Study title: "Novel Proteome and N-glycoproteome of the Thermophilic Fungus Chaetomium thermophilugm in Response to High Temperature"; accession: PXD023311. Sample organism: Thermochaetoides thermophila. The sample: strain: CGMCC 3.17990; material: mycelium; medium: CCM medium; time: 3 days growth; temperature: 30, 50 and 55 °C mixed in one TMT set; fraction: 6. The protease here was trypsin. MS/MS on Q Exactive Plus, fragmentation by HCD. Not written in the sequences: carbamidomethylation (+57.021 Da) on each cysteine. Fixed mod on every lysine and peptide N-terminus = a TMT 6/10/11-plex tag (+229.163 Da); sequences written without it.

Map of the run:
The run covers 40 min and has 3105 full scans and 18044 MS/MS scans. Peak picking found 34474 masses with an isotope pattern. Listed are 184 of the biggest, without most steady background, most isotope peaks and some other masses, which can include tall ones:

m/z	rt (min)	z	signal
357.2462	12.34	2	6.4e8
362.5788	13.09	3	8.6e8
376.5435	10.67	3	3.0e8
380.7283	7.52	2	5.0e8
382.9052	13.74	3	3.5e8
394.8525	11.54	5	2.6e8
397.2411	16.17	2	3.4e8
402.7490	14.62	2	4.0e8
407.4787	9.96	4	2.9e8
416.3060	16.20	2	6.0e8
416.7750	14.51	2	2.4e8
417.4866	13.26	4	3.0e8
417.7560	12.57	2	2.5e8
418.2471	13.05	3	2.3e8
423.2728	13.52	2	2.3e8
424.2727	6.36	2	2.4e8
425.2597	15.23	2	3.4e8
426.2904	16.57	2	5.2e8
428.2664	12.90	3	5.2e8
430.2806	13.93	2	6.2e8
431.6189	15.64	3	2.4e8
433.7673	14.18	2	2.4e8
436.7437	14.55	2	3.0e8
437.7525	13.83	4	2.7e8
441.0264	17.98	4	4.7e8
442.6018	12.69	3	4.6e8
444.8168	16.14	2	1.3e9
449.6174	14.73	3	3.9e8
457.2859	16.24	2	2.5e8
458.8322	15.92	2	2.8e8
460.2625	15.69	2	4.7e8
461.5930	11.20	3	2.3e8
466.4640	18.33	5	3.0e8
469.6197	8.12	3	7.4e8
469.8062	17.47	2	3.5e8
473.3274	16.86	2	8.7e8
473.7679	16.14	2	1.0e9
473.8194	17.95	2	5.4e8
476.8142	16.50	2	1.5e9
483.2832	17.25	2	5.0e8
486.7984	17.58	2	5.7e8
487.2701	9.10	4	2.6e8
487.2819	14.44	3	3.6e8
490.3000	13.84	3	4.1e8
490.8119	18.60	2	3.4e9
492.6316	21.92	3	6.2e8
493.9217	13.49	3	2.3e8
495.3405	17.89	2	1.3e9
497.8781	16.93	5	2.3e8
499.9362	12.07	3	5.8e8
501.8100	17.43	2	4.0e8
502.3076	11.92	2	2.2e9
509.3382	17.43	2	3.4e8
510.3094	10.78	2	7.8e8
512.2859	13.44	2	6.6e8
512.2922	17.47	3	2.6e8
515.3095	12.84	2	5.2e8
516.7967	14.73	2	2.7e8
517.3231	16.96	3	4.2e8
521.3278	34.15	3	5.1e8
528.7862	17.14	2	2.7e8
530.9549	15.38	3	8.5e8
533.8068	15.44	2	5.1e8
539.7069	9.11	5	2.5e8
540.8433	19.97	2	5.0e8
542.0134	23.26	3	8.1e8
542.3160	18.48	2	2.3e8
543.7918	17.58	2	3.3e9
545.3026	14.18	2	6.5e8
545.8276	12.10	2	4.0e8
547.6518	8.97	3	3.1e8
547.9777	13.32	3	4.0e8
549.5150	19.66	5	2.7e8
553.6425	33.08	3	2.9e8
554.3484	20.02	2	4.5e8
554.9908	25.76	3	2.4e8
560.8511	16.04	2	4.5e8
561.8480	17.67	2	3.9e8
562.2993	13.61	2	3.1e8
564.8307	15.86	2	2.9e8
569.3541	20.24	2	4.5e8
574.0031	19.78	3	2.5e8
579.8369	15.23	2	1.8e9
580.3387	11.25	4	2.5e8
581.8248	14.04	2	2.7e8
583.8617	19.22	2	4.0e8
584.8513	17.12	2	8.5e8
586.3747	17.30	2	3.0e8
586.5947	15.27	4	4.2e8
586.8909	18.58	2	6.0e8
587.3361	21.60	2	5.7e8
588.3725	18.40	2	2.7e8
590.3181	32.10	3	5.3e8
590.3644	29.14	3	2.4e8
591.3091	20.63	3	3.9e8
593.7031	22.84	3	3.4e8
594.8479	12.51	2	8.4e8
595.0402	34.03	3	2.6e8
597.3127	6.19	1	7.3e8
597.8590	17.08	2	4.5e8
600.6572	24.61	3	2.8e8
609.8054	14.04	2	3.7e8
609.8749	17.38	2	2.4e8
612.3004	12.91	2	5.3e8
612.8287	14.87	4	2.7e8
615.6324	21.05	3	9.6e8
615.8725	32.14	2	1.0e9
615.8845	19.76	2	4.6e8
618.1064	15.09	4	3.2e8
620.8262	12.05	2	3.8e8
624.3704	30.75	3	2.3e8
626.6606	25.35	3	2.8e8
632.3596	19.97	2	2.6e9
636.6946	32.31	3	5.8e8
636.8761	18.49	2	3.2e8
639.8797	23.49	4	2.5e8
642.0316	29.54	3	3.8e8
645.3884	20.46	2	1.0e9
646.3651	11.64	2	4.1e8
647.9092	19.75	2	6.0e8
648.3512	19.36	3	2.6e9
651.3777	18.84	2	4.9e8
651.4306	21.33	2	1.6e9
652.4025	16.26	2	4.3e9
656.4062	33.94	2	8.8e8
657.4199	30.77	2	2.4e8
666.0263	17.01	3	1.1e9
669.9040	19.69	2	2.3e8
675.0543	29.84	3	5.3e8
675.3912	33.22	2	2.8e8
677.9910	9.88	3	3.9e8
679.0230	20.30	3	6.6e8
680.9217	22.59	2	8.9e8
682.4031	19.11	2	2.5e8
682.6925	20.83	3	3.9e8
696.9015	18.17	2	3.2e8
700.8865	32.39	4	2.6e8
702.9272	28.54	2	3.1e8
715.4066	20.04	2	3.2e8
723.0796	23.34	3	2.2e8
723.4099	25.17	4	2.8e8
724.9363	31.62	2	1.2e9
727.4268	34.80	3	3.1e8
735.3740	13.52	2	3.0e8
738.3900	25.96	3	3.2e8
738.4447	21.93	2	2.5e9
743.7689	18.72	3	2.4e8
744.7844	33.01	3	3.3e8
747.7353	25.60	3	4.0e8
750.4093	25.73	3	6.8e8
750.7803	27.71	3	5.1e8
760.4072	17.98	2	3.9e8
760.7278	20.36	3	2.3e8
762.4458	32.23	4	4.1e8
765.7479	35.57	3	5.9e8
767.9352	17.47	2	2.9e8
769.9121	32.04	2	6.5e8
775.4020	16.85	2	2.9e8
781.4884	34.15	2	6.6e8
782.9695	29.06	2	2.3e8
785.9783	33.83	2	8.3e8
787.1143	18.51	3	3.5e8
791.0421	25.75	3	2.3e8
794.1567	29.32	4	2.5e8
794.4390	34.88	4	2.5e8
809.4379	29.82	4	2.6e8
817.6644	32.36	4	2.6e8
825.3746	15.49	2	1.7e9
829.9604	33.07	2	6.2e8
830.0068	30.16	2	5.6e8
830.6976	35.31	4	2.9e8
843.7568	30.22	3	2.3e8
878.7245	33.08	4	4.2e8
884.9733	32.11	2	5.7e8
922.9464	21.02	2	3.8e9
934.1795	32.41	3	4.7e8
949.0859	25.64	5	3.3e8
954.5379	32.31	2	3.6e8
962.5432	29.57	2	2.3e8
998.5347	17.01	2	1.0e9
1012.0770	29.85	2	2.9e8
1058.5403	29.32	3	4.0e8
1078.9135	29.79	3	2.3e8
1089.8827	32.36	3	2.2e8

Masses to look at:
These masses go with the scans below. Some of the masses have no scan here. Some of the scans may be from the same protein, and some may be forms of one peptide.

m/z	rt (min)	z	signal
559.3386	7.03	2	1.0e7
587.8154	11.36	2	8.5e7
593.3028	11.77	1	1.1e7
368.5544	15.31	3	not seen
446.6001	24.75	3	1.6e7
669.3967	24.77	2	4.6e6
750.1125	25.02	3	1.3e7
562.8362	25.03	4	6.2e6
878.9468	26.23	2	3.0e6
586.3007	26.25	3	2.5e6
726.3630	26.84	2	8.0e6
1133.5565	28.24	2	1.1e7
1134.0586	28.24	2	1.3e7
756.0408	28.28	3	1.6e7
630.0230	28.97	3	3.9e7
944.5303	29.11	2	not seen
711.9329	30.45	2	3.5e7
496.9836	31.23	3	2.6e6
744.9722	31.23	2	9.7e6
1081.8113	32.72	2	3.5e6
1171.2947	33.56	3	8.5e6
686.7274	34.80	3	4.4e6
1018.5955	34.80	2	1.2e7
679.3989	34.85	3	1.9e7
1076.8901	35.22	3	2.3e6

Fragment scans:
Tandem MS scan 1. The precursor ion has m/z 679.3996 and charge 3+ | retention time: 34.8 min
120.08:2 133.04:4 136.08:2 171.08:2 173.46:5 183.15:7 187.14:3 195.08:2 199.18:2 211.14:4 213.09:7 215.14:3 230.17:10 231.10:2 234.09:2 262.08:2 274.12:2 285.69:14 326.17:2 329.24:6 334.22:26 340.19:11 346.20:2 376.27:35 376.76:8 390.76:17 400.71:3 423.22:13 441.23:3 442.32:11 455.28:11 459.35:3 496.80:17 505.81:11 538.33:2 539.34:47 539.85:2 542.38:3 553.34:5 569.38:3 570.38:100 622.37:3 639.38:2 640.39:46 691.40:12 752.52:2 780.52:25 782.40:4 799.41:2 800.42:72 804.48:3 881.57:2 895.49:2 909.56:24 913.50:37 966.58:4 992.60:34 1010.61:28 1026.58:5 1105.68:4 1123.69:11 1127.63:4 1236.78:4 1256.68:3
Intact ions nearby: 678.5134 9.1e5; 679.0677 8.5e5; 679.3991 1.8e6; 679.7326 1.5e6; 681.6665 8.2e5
Assignment: VIQPLETLLCTYK
Confidence: 99%
Assignments: imm. C(cam) 133.04; imm. Y 136.08; internal PL-28 183.15; internal TL-28 187.14; internal PL 211.14; internal ET-18 213.09; internal TL 215.14; cleaved tag 230.17; internal ET 231.10; internal CT-28 234.09; internal CT 262.08; internal LC 274.12; b1 329.24; internal PLE 340.19; y1 376.27; y4(2+) 400.71; internal PLET 441.23; b2 442.32; y2 539.34; a3 542.38; b3 570.38; y3-18 622.37; y3 640.39; a5 752.52; b5 780.52; y4-18 782.40; y4 800.42; a6 881.57; y5-18 895.49; b6 909.56; y5 913.50; b7-18 992.60; b7 1010.61; y6 1026.58; b8-18 1105.68; b8 1123.69; y7 1127.63; b9 1236.78; y8 1256.68

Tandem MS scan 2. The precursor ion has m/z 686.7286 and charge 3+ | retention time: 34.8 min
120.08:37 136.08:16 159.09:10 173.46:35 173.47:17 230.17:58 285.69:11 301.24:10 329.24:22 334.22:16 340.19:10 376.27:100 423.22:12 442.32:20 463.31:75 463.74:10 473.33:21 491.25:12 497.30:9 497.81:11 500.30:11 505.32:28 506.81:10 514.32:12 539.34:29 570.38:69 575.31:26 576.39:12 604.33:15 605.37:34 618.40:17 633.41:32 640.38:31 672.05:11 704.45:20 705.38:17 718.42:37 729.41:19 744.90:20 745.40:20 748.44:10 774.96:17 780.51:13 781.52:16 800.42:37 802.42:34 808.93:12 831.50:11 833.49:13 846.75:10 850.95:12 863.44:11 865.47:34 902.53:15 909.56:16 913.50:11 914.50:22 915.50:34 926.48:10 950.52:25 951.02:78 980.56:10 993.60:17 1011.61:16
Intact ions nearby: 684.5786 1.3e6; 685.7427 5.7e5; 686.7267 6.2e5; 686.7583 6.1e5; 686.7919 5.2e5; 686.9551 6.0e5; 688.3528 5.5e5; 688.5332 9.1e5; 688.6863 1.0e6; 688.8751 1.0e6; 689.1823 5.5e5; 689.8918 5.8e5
Assignment: not identified

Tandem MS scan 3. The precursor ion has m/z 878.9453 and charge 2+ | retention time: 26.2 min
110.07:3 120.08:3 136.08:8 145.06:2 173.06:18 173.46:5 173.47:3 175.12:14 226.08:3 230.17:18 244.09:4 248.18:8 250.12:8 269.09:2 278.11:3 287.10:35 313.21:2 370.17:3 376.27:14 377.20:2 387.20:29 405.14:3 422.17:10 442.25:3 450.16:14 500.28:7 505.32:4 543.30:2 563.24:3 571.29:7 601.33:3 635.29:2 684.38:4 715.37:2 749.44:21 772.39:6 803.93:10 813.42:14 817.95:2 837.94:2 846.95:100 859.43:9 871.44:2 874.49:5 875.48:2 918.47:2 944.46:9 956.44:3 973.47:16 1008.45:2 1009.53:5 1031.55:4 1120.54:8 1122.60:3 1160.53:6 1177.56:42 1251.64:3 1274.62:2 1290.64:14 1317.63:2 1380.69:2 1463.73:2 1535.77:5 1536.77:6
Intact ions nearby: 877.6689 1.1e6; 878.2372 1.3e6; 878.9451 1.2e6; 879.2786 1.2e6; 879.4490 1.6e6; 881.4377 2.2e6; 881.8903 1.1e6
Assignment: M[Oxidation]EEIEMPFEK
Confidence: 90%
Assignments: imm. F 120.08; cleaved tag 230.17; y1 376.27; b1 377.20; b2-64 442.25; y2 505.32; b3-64 571.29; b3 635.29; b4-64 684.38; y4 749.44; b5-64 813.42; p-64(2+) 846.95; b6-64 944.46; b6 1008.45; y6 1009.53; y7 1122.60; y8 1251.64; b9-64 1317.63; y9 1380.69

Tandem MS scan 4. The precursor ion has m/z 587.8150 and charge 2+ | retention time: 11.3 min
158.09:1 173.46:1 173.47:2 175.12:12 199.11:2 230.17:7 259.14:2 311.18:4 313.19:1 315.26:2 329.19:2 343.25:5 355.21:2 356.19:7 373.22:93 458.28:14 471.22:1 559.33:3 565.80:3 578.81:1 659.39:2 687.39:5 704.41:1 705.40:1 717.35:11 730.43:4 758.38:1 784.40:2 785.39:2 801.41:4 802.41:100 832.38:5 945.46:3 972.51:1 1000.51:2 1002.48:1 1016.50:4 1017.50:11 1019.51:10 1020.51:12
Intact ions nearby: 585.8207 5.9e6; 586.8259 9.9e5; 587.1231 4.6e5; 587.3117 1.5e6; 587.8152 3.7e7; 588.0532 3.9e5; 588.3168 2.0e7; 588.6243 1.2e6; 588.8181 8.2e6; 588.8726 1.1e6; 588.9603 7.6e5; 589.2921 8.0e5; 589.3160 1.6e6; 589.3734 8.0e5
Assignment: LDTQDPTR
Confidence: 99%
Assignments: y1-17 158.09; y1 175.12; internal PT 199.11; cleaved tag 230.17; y2-17 259.14; a1 315.26; b1 343.25; y3-18 355.21; y3-17 356.19; y3 373.22; b2 458.28; y4-17 471.22; b3 559.33; p-18(2+) 578.81; a4 659.39; b4 687.39; y6 717.35; b5-18 784.40; b5-17 785.39; b5 802.41; y7 832.38; a7 972.51; b7 1000.51

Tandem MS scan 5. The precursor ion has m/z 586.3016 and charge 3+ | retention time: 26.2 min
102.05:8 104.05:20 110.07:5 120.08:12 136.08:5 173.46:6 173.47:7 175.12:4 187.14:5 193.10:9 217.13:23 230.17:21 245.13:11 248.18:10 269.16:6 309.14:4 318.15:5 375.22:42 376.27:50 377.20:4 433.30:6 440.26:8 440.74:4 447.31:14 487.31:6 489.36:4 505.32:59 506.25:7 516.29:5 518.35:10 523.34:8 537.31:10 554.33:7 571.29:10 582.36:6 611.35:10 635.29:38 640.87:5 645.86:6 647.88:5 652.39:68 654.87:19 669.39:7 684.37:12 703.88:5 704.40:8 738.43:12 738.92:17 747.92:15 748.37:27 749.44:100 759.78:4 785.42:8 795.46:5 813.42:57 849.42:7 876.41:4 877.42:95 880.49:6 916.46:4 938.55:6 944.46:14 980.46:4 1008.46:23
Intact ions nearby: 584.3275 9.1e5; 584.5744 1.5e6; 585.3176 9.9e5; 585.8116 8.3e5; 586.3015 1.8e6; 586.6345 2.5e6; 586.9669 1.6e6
The same neutral mass as scan 3, at another charge and at about the same time. The peaks in common include scan 3's b1, b3, b6, y1, y2 and y4.
Assignment: M[Oxidation]EEIEMPFEK
Confidence: 99%
Assignments: imm. E 102.05; imm. M 104.05; imm. F 120.08; internal PF-28 217.13; cleaved tag 230.17; internal PF 245.13; y4(2+) 375.22; y1 376.27; b1 377.20; y5(2+) 440.74; y2-18 487.31; y2 505.32; b2 506.25; b3-64 571.29; b3 635.29; y3 652.39; b4-64 684.37; b4 748.37; y4 749.44; b5-64 813.42; a5 849.42; b5 877.42; b6-64 944.46; a6 980.46; b6 1008.46

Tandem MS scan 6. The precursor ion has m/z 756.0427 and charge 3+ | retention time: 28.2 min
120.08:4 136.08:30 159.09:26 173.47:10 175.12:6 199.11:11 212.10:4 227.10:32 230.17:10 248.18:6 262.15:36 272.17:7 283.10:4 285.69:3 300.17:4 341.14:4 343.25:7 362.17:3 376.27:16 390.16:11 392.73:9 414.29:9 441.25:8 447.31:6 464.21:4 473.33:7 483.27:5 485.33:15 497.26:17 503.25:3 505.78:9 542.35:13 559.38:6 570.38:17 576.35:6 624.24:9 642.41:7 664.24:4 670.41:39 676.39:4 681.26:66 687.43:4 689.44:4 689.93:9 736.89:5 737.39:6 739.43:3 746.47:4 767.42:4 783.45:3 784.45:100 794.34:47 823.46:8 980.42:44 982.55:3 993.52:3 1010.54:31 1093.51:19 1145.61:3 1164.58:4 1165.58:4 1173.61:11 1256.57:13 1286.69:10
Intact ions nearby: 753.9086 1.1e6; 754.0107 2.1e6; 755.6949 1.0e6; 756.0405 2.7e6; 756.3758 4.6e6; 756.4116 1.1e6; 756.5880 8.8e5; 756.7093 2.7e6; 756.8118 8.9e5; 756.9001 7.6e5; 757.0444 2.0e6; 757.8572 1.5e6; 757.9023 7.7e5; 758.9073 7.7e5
Assignment: LAAGQNPEYLWIGCSDSR
Confidence: 99%
Assignments: imm. Y 136.08; imm. W 159.09; y1 175.12; internal PE-28 199.11; internal NP 212.10; internal PE 227.10; cleaved tag 230.17; y2 262.15; internal LW-28 272.17; internal LW 300.17; internal NPE 341.14; b1 343.25; internal PEY 390.16; b2 414.29; y4 464.21; b3 485.33; internal PEYL 503.25; b4 542.35; y5 624.24; a5 642.41; y6-17 664.24; b5 670.41; y6 681.26; b6-17 767.42; b6 784.45; y7 794.34; y8 980.42; a8 982.55; b8-17 993.52; b8 1010.54; y9 1093.51; a9 1145.61; b9 1173.61; y10 1256.57; b10 1286.69

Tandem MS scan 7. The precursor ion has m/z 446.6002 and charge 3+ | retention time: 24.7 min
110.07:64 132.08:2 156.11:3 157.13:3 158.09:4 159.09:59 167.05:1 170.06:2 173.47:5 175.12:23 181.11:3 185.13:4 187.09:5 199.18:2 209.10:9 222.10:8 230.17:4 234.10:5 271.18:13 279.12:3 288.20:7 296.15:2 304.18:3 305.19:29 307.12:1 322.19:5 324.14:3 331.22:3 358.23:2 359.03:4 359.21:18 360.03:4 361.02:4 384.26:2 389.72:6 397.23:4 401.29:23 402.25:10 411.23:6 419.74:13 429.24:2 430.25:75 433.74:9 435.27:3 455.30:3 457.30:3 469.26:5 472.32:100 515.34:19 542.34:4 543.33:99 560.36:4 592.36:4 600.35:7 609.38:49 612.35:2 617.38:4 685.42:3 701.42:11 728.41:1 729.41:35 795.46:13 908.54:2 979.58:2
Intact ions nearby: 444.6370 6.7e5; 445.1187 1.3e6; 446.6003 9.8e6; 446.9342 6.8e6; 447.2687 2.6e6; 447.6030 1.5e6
Assignment: EAIWHAIIR
Confidence: 99%
Assignments: imm. H 110.07; internal AI-28 157.13; y1-17 158.09; imm. W 159.09; y1 175.12; internal HA-28 181.11; internal AI 185.13; internal HA 209.10; cleaved tag 230.17; y2-17 271.18; y2 288.20; internal WH-28 296.15; y5(2+) 305.19; internal HAI 322.19; internal WH 324.14; a1 331.22; b1 359.21; y3-17 384.26; y6-17(2+) 389.72; y3 401.29; a2 402.25; b2 430.25; b5(2+) 433.74; internal HAII 435.27; y4-17 455.30; b6(2+) 469.26; y4 472.32; a3 515.34; b3 543.33; y5-17 592.36; y5 609.38; a4 701.42; b4 729.41; y6 795.46; y7 908.54; y8 979.58

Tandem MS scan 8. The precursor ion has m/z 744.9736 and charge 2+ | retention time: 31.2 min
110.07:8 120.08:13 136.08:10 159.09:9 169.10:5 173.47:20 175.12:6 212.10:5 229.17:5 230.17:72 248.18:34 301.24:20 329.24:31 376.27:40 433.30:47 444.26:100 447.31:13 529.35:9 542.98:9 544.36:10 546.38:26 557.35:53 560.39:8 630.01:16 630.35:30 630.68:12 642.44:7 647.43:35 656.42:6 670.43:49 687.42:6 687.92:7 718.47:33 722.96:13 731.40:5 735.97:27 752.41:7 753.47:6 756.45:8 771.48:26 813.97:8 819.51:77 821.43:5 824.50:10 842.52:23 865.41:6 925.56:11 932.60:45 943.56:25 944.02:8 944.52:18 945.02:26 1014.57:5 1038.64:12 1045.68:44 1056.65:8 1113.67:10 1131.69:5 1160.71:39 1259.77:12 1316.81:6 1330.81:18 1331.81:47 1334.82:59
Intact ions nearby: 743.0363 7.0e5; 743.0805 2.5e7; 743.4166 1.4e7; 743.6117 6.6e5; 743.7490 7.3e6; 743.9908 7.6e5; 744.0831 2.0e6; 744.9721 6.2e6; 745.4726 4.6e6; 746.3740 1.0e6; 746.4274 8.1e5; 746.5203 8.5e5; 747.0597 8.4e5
Assignment: VDIITATLGK
Confidence: 99%
Assignments: cleaved tag 230.17; a1 301.24; b1 329.24; y1 376.27; y2 433.30; b2 444.26; a3 529.35; y3 546.38; b3 557.35; a4 642.44; y4 647.43; b4 670.43; y5 718.47; p-18(2+) 735.97; b5-18 753.47; b5 771.48; y6 819.51; b6-18 824.50; b6 842.52; b7-18 925.56; y7 932.60; b7 943.56; b8-18 1038.64; y8 1045.68; b8 1056.65; b9 1113.67; y9 1160.71

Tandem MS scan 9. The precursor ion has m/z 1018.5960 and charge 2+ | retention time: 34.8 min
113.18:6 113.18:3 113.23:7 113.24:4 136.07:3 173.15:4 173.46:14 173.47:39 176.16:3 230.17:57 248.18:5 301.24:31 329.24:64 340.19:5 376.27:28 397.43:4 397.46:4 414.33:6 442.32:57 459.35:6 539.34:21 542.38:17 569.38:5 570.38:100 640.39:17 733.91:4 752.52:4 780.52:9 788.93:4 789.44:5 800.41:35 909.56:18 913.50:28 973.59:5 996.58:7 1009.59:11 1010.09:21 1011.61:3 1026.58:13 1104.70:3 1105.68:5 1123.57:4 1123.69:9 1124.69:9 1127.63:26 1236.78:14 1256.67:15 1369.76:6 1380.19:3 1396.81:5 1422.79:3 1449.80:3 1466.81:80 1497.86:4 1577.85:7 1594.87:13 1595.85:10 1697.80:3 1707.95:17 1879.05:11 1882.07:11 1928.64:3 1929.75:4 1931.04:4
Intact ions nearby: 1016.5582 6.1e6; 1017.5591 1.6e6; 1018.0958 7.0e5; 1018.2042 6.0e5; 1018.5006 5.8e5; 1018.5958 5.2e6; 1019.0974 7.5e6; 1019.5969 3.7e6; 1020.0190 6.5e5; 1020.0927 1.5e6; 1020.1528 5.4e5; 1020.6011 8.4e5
The same neutral mass as scan 1, in a different charge state and at about the same time. Shared peaks include that scan's y1, y2, y3, y4, y5, y6, y7 and y8.
Assignment: VIQPLETLLCTYK
Confidence: 99%
Assignments: imm. Y 136.07; cleaved tag 230.17; a1 301.24; b1 329.24; internal PLE 340.19; y1 376.27; a2 414.33; b2 442.32; y2 539.34; a3 542.38; b3 570.38; y3 640.39; y10(2+) 733.91; a5 752.52; b5 780.52; y11-18(2+) 788.93; y11-18(2+) 13C 789.44; y4 800.41; b6 909.56; y5 913.50; p-18(2+) 1009.59; p-17(2+) 1010.09; y6 1026.58; b8-18 1105.68; b8 1123.69; b8 13C 1124.69; y7 1127.63; b9 1236.78; y8 1256.67; y9 1369.76; b10 1396.81; y10 1466.81; b11 1497.86; y11-17 1577.85; y11 1594.87; y12 1707.95

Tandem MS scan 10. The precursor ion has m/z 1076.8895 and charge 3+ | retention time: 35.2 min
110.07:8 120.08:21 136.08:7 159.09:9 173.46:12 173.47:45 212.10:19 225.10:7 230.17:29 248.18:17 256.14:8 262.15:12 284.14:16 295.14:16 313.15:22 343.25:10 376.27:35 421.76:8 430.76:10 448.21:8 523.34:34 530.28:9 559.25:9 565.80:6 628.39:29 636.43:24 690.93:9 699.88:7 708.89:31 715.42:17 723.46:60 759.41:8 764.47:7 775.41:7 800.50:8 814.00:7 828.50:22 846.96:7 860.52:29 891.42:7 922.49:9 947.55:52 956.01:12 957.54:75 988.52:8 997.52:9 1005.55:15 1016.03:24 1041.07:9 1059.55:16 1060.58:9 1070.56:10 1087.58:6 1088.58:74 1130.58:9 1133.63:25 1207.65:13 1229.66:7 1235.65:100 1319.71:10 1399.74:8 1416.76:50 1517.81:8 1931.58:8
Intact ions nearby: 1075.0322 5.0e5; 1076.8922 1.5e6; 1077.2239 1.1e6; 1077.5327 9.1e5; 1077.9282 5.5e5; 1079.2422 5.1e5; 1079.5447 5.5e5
Assignment: IGLDSIEMFPNTYTPWWSHSIFK at M+1
Confidence: 90%
Alternatives: IGLDSIEMFPN[Deamidated]TYTPWWSHSIFK 10%
Assignments (first sequence): imm. H 110.07; imm. F 120.08; imm. Y 136.08; imm. W 159.09; internal PN 212.10; internal SH 225.10; cleaved tag 230.17; internal PW-28 256.14; internal PW 284.14; internal PNT-18 295.14; internal PNT 313.15; b1 343.25; y1 376.27; y5-18(2+) 421.76; y5(2+) 430.76; y2 523.34; b4 628.39; y3 636.43; y9-18(2+) 699.88; y9(2+) 708.89; b5 715.42; y4 723.46; y10(2+) 759.41; a6 800.50; b6 828.50; y5 860.52; y6 947.55; b7 957.54; b8 1088.58; y7 1133.63; a9 1207.65; b9 1235.65; y8 1319.71; y9-17 1399.74; y9 1416.76; y10 1517.81

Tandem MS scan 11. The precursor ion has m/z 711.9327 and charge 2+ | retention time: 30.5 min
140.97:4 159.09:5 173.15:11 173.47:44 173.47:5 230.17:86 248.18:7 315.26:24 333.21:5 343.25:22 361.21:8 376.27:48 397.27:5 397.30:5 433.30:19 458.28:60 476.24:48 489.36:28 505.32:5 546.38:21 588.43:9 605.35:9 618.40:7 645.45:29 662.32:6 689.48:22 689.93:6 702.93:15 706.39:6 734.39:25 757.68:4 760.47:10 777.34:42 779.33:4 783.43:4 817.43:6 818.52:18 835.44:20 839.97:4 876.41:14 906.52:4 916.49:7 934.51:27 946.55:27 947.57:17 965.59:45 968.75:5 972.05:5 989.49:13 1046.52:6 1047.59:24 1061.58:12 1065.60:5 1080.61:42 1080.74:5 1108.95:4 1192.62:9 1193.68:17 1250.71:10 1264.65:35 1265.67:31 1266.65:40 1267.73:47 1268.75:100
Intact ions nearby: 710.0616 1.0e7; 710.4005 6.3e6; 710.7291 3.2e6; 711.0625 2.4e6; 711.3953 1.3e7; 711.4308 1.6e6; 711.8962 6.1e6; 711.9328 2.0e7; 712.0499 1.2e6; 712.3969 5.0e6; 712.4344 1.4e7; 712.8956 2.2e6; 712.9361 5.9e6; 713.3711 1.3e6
Assignment: IDFETVLK
Confidence: 99%
Assignments: cleaved tag 230.17; a1 315.26; b1 343.25; y1 376.27; b2 458.28; y2 489.36; y3 588.43; b3 605.35; y4 689.48; p-18(2+) 702.93; a4 706.39; b4 734.39; b5-18 817.43; y5 818.52; b5 835.44; a6 906.52; b6-18 916.49; b6 934.51; y6-18 947.57; y6 965.59; b7 1047.59; y7 1080.61
Looks chimeric with: MDWDVLGK [z=2] - y2 433.30; b2 476.24; y3 546.38; y4 645.45; b3 662.32; y5 760.47; b4 777.34; b5 876.41; y6 946.55; b6 989.49; b7 1046.52; y7 1061.58

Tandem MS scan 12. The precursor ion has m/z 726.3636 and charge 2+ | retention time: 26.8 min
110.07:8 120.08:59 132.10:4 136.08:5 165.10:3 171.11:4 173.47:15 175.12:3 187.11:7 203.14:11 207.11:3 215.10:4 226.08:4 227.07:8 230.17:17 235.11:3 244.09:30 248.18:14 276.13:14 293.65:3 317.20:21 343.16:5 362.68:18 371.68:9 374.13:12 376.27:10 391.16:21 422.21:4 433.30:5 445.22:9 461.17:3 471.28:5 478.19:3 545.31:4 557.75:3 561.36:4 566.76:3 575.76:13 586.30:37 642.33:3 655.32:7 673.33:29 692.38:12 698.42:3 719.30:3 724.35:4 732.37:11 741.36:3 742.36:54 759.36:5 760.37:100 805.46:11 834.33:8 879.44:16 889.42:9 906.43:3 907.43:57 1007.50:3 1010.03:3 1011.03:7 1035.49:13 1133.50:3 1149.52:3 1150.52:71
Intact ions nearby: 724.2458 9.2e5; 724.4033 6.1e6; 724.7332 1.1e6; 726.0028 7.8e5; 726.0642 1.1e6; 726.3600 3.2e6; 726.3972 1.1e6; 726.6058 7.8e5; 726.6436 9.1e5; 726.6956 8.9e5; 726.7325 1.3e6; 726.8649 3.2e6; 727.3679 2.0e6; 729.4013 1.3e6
Assignment: SPGDSSFQDVAL
Confidence: 99%
Assignments: imm. F 120.08; y1 132.10; internal VA 171.11; internal DV-28 187.11; y2 203.14; internal SF-28 207.11; internal DV 215.10; cleaved tag 230.17; internal SF 235.11; internal QD 244.09; internal FQ 276.13; b1 317.20; internal QDV 343.16; internal FQD 391.16; b3 471.28; internal SFQD 478.19; b4 586.30; b5-18 655.32; b5 673.33; a6 732.37; b6-18 742.36; b6 760.37; a7 879.44; b7-18 889.42; b7 907.43; a8 1007.50; b8 1035.49; b9-17 1133.50; b9 1150.52

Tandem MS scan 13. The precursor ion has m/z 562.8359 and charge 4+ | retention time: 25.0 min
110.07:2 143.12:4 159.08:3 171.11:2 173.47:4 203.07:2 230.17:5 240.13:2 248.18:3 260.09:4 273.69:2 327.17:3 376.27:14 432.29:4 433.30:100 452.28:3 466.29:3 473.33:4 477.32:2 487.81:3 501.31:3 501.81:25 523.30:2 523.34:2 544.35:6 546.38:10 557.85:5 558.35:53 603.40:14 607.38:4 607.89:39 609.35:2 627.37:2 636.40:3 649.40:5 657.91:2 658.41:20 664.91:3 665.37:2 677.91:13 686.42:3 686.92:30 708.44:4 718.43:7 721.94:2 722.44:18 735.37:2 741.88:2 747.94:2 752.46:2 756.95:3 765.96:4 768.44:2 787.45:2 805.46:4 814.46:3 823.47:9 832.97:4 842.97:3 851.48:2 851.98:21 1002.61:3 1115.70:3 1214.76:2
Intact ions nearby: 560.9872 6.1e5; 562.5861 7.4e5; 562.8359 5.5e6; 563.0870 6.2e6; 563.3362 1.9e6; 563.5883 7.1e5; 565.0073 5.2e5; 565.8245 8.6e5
Assignment: KGTWAIVTGASDGLGK
Confidence: 99%
Assignments: internal GL-28 143.12; internal GT 159.08; internal GL 171.11; internal SD 203.07; cleaved tag 230.17; internal SDG 260.09; y3(2+) 273.69; y1 376.27; y2 433.30; b4(2+) 466.29; b5(2+) 501.81; y3 546.38; b6(2+) 558.35; y4 603.40; b7(2+) 607.89; b8-18(2+) 649.40; b8(2+) 658.41; b9-18(2+) 677.91; b9(2+) 686.92; y5 718.43; b10(2+) 722.44; b11-18(2+) 756.95; b11(2+) 765.96; y6-18 787.45; y6 805.46; b12-18(2+) 814.46; b12(2+) 823.47; b13-18(2+) 842.97; b13(2+) 851.98; b5 1002.61; b6 1115.70; b7 1214.76

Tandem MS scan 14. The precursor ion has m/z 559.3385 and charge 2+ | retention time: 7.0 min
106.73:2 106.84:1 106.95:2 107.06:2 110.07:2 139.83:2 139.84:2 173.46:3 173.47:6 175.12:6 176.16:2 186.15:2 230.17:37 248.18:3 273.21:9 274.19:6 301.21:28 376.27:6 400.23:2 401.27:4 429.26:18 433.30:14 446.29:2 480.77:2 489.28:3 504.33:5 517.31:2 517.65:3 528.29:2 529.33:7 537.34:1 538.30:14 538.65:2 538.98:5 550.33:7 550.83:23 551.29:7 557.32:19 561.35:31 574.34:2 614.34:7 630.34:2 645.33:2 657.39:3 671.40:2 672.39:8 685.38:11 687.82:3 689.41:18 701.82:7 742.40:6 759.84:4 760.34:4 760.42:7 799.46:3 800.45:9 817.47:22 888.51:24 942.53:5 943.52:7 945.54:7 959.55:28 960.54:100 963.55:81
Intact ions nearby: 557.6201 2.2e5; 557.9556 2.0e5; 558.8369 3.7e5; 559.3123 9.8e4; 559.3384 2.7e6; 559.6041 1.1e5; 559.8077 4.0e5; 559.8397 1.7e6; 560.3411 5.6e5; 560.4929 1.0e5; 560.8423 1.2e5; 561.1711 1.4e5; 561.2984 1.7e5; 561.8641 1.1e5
Assignment: AQQGAGK
Confidence: 99%
Assignments: cleaved tag 230.17; a1 273.21; b1 301.21; y1 376.27; a2 401.27; b2 429.26; y2 433.30; y3 504.33; a3 529.33; p-18(2+) 550.33; p-17(2+) 550.83; b3 557.32; y4 561.35; b4 614.34; a5 657.39; y5-17 672.39; b5 685.38; y5 689.41; b6 742.40; y6-17 800.45; y6 817.47

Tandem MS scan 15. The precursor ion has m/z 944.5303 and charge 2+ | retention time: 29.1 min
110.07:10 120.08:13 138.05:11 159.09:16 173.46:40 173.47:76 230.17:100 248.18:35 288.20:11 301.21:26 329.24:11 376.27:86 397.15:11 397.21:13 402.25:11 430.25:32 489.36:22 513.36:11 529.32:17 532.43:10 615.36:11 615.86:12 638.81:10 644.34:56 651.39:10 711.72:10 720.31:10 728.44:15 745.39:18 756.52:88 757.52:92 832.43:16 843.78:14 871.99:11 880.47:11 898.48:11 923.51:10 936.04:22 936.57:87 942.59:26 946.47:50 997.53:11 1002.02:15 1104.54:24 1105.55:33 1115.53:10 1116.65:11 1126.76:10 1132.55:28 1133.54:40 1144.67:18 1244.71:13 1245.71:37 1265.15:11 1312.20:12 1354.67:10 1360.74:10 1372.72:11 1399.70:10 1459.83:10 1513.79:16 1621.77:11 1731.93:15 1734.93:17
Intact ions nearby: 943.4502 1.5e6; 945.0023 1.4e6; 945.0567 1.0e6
Assignment: AEVDTSNWPGLLK
Confidence: 99%
Assignments: imm. W 159.09; cleaved tag 230.17; b1 301.21; y1 376.27; a2 402.25; b2 430.25; y2 489.36; b3 529.32; b4 644.34; b5 745.39; y5 756.52; b6 832.43; y6 942.59; b7 946.47; a8 1104.54; a8 13C 1105.55; b8-17 1115.53; b8 1132.55; y9 1244.71; b11 1399.70

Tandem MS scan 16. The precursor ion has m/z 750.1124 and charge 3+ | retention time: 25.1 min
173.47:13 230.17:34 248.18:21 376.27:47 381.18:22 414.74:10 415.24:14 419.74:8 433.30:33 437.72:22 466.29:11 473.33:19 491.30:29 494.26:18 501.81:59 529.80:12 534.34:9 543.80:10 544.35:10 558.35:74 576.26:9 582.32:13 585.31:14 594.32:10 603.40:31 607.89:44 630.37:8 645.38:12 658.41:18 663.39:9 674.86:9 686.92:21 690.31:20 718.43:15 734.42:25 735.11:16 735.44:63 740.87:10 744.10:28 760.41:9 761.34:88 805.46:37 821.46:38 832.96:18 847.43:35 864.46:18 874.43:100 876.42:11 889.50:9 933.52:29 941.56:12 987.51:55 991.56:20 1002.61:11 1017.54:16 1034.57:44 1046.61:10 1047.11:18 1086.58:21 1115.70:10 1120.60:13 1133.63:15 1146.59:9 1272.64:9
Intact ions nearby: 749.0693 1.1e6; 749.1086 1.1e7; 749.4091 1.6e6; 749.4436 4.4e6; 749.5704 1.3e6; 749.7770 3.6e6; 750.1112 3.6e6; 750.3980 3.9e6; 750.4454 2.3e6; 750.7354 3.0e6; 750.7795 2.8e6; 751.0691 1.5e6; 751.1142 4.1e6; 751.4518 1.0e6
The same neutral mass as scan 13, in a different charge state and at about the same time. The peaks in common include that scan's b7(2+), b8(2+), b9(2+), y1, y2, y4, y5 and y6.
Assignment: KGTWAIVTGASDGLGK
Confidence: 99%
Assignments: cleaved tag 230.17; y1 376.27; y2 433.30; b4(2+) 466.29; b5(2+) 501.81; b6(2+) 558.35; y4 603.40; b7(2+) 607.89; b8(2+) 658.41; b9(2+) 686.92; y5 718.43; p-18(3+) 744.10; y6 805.46; y8 933.52; b5 1002.61; y9-17 1017.54; y9 1034.57; b6 1115.70; y10 1133.63

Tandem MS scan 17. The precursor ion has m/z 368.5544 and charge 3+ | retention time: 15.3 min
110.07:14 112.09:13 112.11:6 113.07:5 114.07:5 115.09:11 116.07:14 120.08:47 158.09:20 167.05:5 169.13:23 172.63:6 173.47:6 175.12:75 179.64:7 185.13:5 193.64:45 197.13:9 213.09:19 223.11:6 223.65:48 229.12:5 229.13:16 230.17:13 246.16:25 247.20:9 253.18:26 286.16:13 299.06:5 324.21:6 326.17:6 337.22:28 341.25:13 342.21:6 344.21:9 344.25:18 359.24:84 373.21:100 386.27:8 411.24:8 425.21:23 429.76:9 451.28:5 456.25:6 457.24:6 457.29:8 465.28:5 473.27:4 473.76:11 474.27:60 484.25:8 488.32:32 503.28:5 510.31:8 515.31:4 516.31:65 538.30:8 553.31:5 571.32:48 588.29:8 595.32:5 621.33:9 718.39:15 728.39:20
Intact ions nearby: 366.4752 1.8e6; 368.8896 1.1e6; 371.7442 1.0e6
Assignment: RFPDLAR
Confidence: 99%
Assignments: imm. R-17 112.09; imm. F 120.08; y1-17 158.09; y1 175.12; internal LA 185.13; b1(2+) 193.64; internal PD 213.09; internal DL 229.12; y2-17 229.13; cleaved tag 230.17; y2 246.16; y5(2+) 286.16; internal PDL 326.17; y3-17 342.21; y3 359.24; b4(2+) 373.21; b1 386.27; b5(2+) 429.76; y4-18 456.25; y4-17 457.24; y4 474.27; b2-17 516.31; y5-18 553.31; y5 571.32; y6 718.39; b4-17 728.39

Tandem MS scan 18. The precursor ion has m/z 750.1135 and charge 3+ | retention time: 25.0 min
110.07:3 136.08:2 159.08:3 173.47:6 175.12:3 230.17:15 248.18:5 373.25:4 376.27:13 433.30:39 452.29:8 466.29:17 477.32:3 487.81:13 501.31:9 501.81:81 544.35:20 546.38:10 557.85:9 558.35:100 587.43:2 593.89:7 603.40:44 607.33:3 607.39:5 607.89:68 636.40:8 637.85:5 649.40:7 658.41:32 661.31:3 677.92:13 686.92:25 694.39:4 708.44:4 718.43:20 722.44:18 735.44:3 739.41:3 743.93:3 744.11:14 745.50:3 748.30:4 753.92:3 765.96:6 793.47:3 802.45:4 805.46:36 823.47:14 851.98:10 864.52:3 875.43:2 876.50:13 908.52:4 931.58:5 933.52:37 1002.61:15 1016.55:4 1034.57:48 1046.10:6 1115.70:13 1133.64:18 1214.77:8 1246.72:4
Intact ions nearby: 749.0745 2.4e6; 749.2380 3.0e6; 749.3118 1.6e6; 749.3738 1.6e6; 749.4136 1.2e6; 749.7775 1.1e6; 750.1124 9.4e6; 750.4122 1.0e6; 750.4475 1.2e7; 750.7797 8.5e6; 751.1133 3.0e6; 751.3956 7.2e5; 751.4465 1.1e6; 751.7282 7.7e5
The same precursor as scan 16 and at about the same time. The peaks in common include that scan's y1, y2, y4, y5, y6, y8, y9 and y10.
Assignment: KGTWAIVTGASDGLGK
Confidence: 99%
Assignments: internal GT 159.08; cleaved tag 230.17; b3(2+) 373.25; y1 376.27; y2 433.30; b4(2+) 466.29; b5(2+) 501.81; y3 546.38; b6(2+) 558.35; b1 587.43; y4 603.40; b7(2+) 607.89; b8-18(2+) 649.40; b8(2+) 658.41; b9-18(2+) 677.92; b9(2+) 686.92; y5 718.43; b10(2+) 722.44; p-18(3+) 744.11; b3 745.50; b11(2+) 765.96; y6 805.46; b12(2+) 823.47; b13(2+) 851.98; y7 876.50; b14(2+) 908.52; b4 931.58; y8 933.52; b5 1002.61; y9-18 1016.55; y9 1034.57; b6 1115.70; y10 1133.64; b7 1214.77; y11 1246.72

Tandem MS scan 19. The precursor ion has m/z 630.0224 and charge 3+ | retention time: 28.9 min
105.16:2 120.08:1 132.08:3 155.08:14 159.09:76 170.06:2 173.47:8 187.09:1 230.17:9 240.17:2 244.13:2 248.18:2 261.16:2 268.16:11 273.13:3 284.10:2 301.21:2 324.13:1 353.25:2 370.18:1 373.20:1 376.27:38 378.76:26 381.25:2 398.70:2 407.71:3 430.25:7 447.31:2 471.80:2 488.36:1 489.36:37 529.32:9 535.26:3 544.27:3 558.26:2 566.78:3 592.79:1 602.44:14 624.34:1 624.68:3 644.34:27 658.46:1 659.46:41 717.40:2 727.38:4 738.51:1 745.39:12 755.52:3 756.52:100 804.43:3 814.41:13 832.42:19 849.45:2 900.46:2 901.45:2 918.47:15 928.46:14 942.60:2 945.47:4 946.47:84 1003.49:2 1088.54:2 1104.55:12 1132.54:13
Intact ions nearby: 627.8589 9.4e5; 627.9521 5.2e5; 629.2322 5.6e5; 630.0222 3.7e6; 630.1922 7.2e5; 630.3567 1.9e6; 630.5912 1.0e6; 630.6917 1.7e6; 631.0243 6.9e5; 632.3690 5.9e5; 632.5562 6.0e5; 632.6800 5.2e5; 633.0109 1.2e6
The same neutral mass as scan 15, in a different charge state and at about the same time. The peaks in common include scan 15's b5, b6, b7, b8, y1, y2, y5 and y6.
Assignment: AEVDTSNWPGLLK
Confidence: 99%
Assignments: internal PG 155.08; imm. W 159.09; cleaved tag 230.17; internal PGL 268.16; b1 301.21; y1 376.27; y5(2+) 378.76; internal PGLL 381.25; b2 430.25; y6(2+) 471.80; y2 489.36; b3 529.32; y3 602.44; p-17(3+) 624.34; p-17(3+) 13C 624.68; b4 644.34; y4 659.46; a5 717.40; b5-18 727.38; b5 745.39; y5 756.52; a6 804.43; b6-18 814.41; b6 832.42; a7 918.47; b7-18 928.46; y6 942.60; b7 946.47; a8 1104.55; b8 1132.54

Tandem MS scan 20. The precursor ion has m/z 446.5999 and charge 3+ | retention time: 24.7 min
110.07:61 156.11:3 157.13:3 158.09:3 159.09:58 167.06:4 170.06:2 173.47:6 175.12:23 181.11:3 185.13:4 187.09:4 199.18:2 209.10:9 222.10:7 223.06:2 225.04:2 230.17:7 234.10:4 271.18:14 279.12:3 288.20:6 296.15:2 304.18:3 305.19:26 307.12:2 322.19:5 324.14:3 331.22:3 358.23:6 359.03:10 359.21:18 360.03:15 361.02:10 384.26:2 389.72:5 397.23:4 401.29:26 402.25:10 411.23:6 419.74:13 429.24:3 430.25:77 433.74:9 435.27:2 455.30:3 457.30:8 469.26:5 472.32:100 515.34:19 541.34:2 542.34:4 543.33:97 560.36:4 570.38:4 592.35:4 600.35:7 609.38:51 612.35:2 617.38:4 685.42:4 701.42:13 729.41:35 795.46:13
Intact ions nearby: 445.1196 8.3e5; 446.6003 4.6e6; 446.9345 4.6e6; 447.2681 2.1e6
The same precursor as scan 7 and at about the same time. Shared peaks include scan 7's b6(2+), y1, y2, y3, y4, y5, y5(2+) and y6.
Assignment: EAIWHAIIR
Confidence: 99%
Assignments: imm. H 110.07; internal AI-28 157.13; y1-17 158.09; imm. W 159.09; y1 175.12; internal HA-28 181.11; internal AI 185.13; internal HA 209.10; cleaved tag 230.17; y2-17 271.18; y2 288.20; internal WH-28 296.15; y5(2+) 305.19; internal HAI 322.19; internal WH 324.14; a1 331.22; b1 359.21; y3-17 384.26; y6-17(2+) 389.72; y3 401.29; a2 402.25; b2 430.25; b5(2+) 433.74; internal HAII 435.27; y4-17 455.30; b6(2+) 469.26; y4 472.32; a3 515.34; b3 543.33; y5-17 592.35; y5 609.38; a4 701.42; b4 729.41; y6 795.46

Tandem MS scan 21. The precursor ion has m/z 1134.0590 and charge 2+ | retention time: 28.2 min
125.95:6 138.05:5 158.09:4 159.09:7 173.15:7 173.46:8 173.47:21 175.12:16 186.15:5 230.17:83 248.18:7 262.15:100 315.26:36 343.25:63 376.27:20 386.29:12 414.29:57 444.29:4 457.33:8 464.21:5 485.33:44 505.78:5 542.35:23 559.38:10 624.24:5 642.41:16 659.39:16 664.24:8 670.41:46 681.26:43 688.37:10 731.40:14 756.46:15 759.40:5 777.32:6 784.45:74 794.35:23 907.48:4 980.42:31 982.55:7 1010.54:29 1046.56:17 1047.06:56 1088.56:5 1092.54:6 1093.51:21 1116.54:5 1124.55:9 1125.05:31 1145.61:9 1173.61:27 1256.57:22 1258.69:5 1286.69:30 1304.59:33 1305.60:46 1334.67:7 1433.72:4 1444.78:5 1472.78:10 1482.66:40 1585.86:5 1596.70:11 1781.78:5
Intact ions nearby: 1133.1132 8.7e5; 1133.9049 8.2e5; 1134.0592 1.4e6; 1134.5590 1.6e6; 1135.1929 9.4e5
Assignment: LAAGQNPEYLWIGCSDSR at M+1
Confidence: 99%
Assignments: y1-17 158.09; imm. W 159.09; y1 175.12; cleaved tag 230.17; y2 262.15; a1 315.26; b1 343.25; a2 386.29; b2 414.29; a3 457.33; y4 464.21; b3 485.33; b4 542.35; y5 624.24; a5 642.41; y6-17 664.24; b5 670.41; y6 681.26; a6 756.46; y7-17 777.32; b6 784.45; y7 794.35; y8 980.42; a8 982.55; b8 1010.54; y9 1093.51; p-18(2+) 1124.55; p-17(2+) 1125.05; a9 1145.61; b9 1173.61; y10 1256.57; a10 1258.69; b10 1286.69; a11 1444.78; b11 1472.78; y12 1482.66; b12 1585.86; y13 1596.70; y15 1781.78

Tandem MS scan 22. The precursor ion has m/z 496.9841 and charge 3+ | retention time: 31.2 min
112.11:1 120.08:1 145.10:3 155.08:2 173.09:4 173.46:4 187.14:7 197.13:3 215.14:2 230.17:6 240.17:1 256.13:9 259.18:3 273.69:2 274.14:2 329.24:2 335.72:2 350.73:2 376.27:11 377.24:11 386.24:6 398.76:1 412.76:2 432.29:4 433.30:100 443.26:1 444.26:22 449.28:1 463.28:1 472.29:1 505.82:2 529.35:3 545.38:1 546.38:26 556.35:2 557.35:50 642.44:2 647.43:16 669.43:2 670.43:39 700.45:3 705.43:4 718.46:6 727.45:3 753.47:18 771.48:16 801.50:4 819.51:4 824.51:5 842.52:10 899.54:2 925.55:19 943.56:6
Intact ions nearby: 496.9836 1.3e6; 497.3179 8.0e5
Same neutral mass as scan 8, in a different charge state and at about the same time. Shared peaks include that scan's b6, b7, y1, y2, y3, y4, y5 and y6.
Assignment: VDIITATLGK
Confidence: 99%
Assignments: internal TA-28 145.10; internal TA-18 155.08; internal TA 173.09; internal IT-28 187.14; internal IT-18 197.13; internal IT 215.14; cleaved tag 230.17; internal TAT-18 256.13; y3(2+) 273.69; internal TAT 274.14; b1 329.24; y5-18(2+) 350.73; y1 376.27; y2 433.30; b2 444.26; a3 529.35; y3 546.38; b3 557.35; a4 642.44; y4 647.43; b4 670.43; y5-18 700.45; y5 718.46; b5-18 753.47; b5 771.48; y6-18 801.50; y6 819.51; b6-18 824.51; b6 842.52; b7-18 925.55; b7 943.56

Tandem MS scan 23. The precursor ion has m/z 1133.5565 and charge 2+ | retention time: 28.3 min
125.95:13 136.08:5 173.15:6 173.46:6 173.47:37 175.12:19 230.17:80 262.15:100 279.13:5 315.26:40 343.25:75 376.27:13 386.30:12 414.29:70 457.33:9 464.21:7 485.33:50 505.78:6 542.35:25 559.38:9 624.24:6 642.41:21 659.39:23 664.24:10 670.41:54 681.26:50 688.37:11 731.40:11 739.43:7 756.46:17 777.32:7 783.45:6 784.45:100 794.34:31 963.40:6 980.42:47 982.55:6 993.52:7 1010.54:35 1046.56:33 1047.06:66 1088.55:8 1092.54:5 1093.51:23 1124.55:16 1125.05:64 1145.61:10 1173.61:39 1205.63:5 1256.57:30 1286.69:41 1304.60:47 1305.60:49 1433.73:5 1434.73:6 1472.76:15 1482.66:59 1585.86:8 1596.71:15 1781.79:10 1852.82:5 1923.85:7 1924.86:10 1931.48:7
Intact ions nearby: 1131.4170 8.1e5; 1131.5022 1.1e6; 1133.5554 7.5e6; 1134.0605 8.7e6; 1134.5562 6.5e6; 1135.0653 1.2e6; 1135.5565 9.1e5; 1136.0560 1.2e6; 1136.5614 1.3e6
Same neutral mass as scan 6, at another charge and at about the same time. Shared peaks include that scan's y2, y4, y5, y6, y7, y8, y9 and y10.
Assignment: LAAGQNPEYLWIGCSDSR
Confidence: 99%
Assignments: imm. Y 136.08; y1 175.12; cleaved tag 230.17; y2 262.15; a1 315.26; b1 343.25; a2 386.30; b2 414.29; a3 457.33; y4 464.21; b3 485.33; b4 542.35; y5 624.24; a5 642.41; y6-17 664.24; b5 670.41; y6 681.26; a6 756.46; y7-17 777.32; b6 784.45; y7 794.34; y8-17 963.40; y8 980.42; a8 982.55; b8-17 993.52; b8 1010.54; y9 1093.51; p-18(2+) 1124.55; p-17(2+) 1125.05; a9 1145.61; b9 1173.61; y10 1256.57; b10 1286.69; b11 1472.76; y12 1482.66; b12 1585.86; y13 1596.71; y15 1781.79; y16 1852.82; y17 1923.85; y17 13C 1924.86

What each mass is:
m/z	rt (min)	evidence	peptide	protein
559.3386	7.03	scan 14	AQQGAGK	CBF5
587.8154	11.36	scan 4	LDTQDPTR	type I protein arginine methyltransferase (G0SDS0)
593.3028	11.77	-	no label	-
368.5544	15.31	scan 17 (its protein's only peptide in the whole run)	RFPDLAR	MED16 (rests on one peptide)
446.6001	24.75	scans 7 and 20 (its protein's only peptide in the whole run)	EAIWHAIIR	MET3 (rests on one peptide)
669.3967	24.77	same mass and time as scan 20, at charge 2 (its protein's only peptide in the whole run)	EAIWHAIIR	MET3 (rests on one peptide)
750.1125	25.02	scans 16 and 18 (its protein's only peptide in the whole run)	KGTWAIVTGASDGLGK	Very-long-chain 3-oxoacyl-CoA reductase (G0S7B5) (rests on one peptide)
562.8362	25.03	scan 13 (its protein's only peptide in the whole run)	KGTWAIVTGASDGLGK	Very-long-chain 3-oxoacyl-CoA reductase (G0S7B5) (rests on one peptide)
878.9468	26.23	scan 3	M[Oxidation]EEIEMPFEK	type I protein arginine methyltransferase (G0SDS0)
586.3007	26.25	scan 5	M[Oxidation]EEIEMPFEK	type I protein arginine methyltransferase (G0SDS0)
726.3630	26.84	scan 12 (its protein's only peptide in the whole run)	SPGDSSFQDVAL	Chitin biosynthesis protein (G0S177) (rests on one peptide)
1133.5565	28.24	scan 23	LAAGQNPEYLWIGCSDSR	Carbonic anhydrase (G0S2M7)
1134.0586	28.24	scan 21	LAAGQNPEYLWIGCSDSR at M+1	Carbonic anhydrase (G0S2M7)
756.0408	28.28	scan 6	LAAGQNPEYLWIGCSDSR	Carbonic anhydrase (G0S2M7)
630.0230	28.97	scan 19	AEVDTSNWPGLLK	CBF5
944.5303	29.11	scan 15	AEVDTSNWPGLLK	CBF5
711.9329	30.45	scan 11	IDFETVLK	Carbonic anhydrase (G0S2M7)
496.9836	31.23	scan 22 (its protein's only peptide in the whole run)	VDIITATLGK	5-aminolevulinate synthase, mitochondrial (G0S542) (rests on one peptide)
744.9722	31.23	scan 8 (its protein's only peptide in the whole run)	VDIITATLGK	5-aminolevulinate synthase, mitochondrial (G0S542) (rests on one peptide)
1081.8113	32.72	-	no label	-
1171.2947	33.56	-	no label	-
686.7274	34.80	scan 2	no label	-
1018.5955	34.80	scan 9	VIQPLETLLCTYK	CBF5
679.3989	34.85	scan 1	VIQPLETLLCTYK	CBF5
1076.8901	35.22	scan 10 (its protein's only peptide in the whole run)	IGLDSIEMFPNTYTPWWSHSIFK at M+1	Very-long-chain 3-oxoacyl-CoA reductase (G0S7B5) (rests on one peptide)

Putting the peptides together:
- Scans 1, 9, 14, 15 and 19: 3 peptides of H/ACA ribonucleoprotein complex subunit CBF5 (CBF5, G0SGK0, Chaetomium thermophilum). These scans cover residues 25-37, 126-132 and 268-280 of its 483 residues.
- Scans 3, 4 and 5: 2 peptides of type I protein arginine methyltransferase (CTHT_0052770, G0SDS0, Chaetomium thermophilum). These scans cover residues 147-156 and 356-363 of its 374 residues.
- Scans 6, 11, 21 and 23: 2 peptides of Carbonic anhydrase (CTHT_0017790, G0S2M7, Chaetomium thermophilum). These scans cover residues 39-56 and 204-211 of its 222 residues.
- Scans 10, 13, 16 and 18: 2 peptides of Very-long-chain 3-oxoacyl-CoA reductase (CTHT_0036260, G0S7B5, Chaetomium thermophilum). These scans cover residues 62-77 and 277-299 of its 340 residues.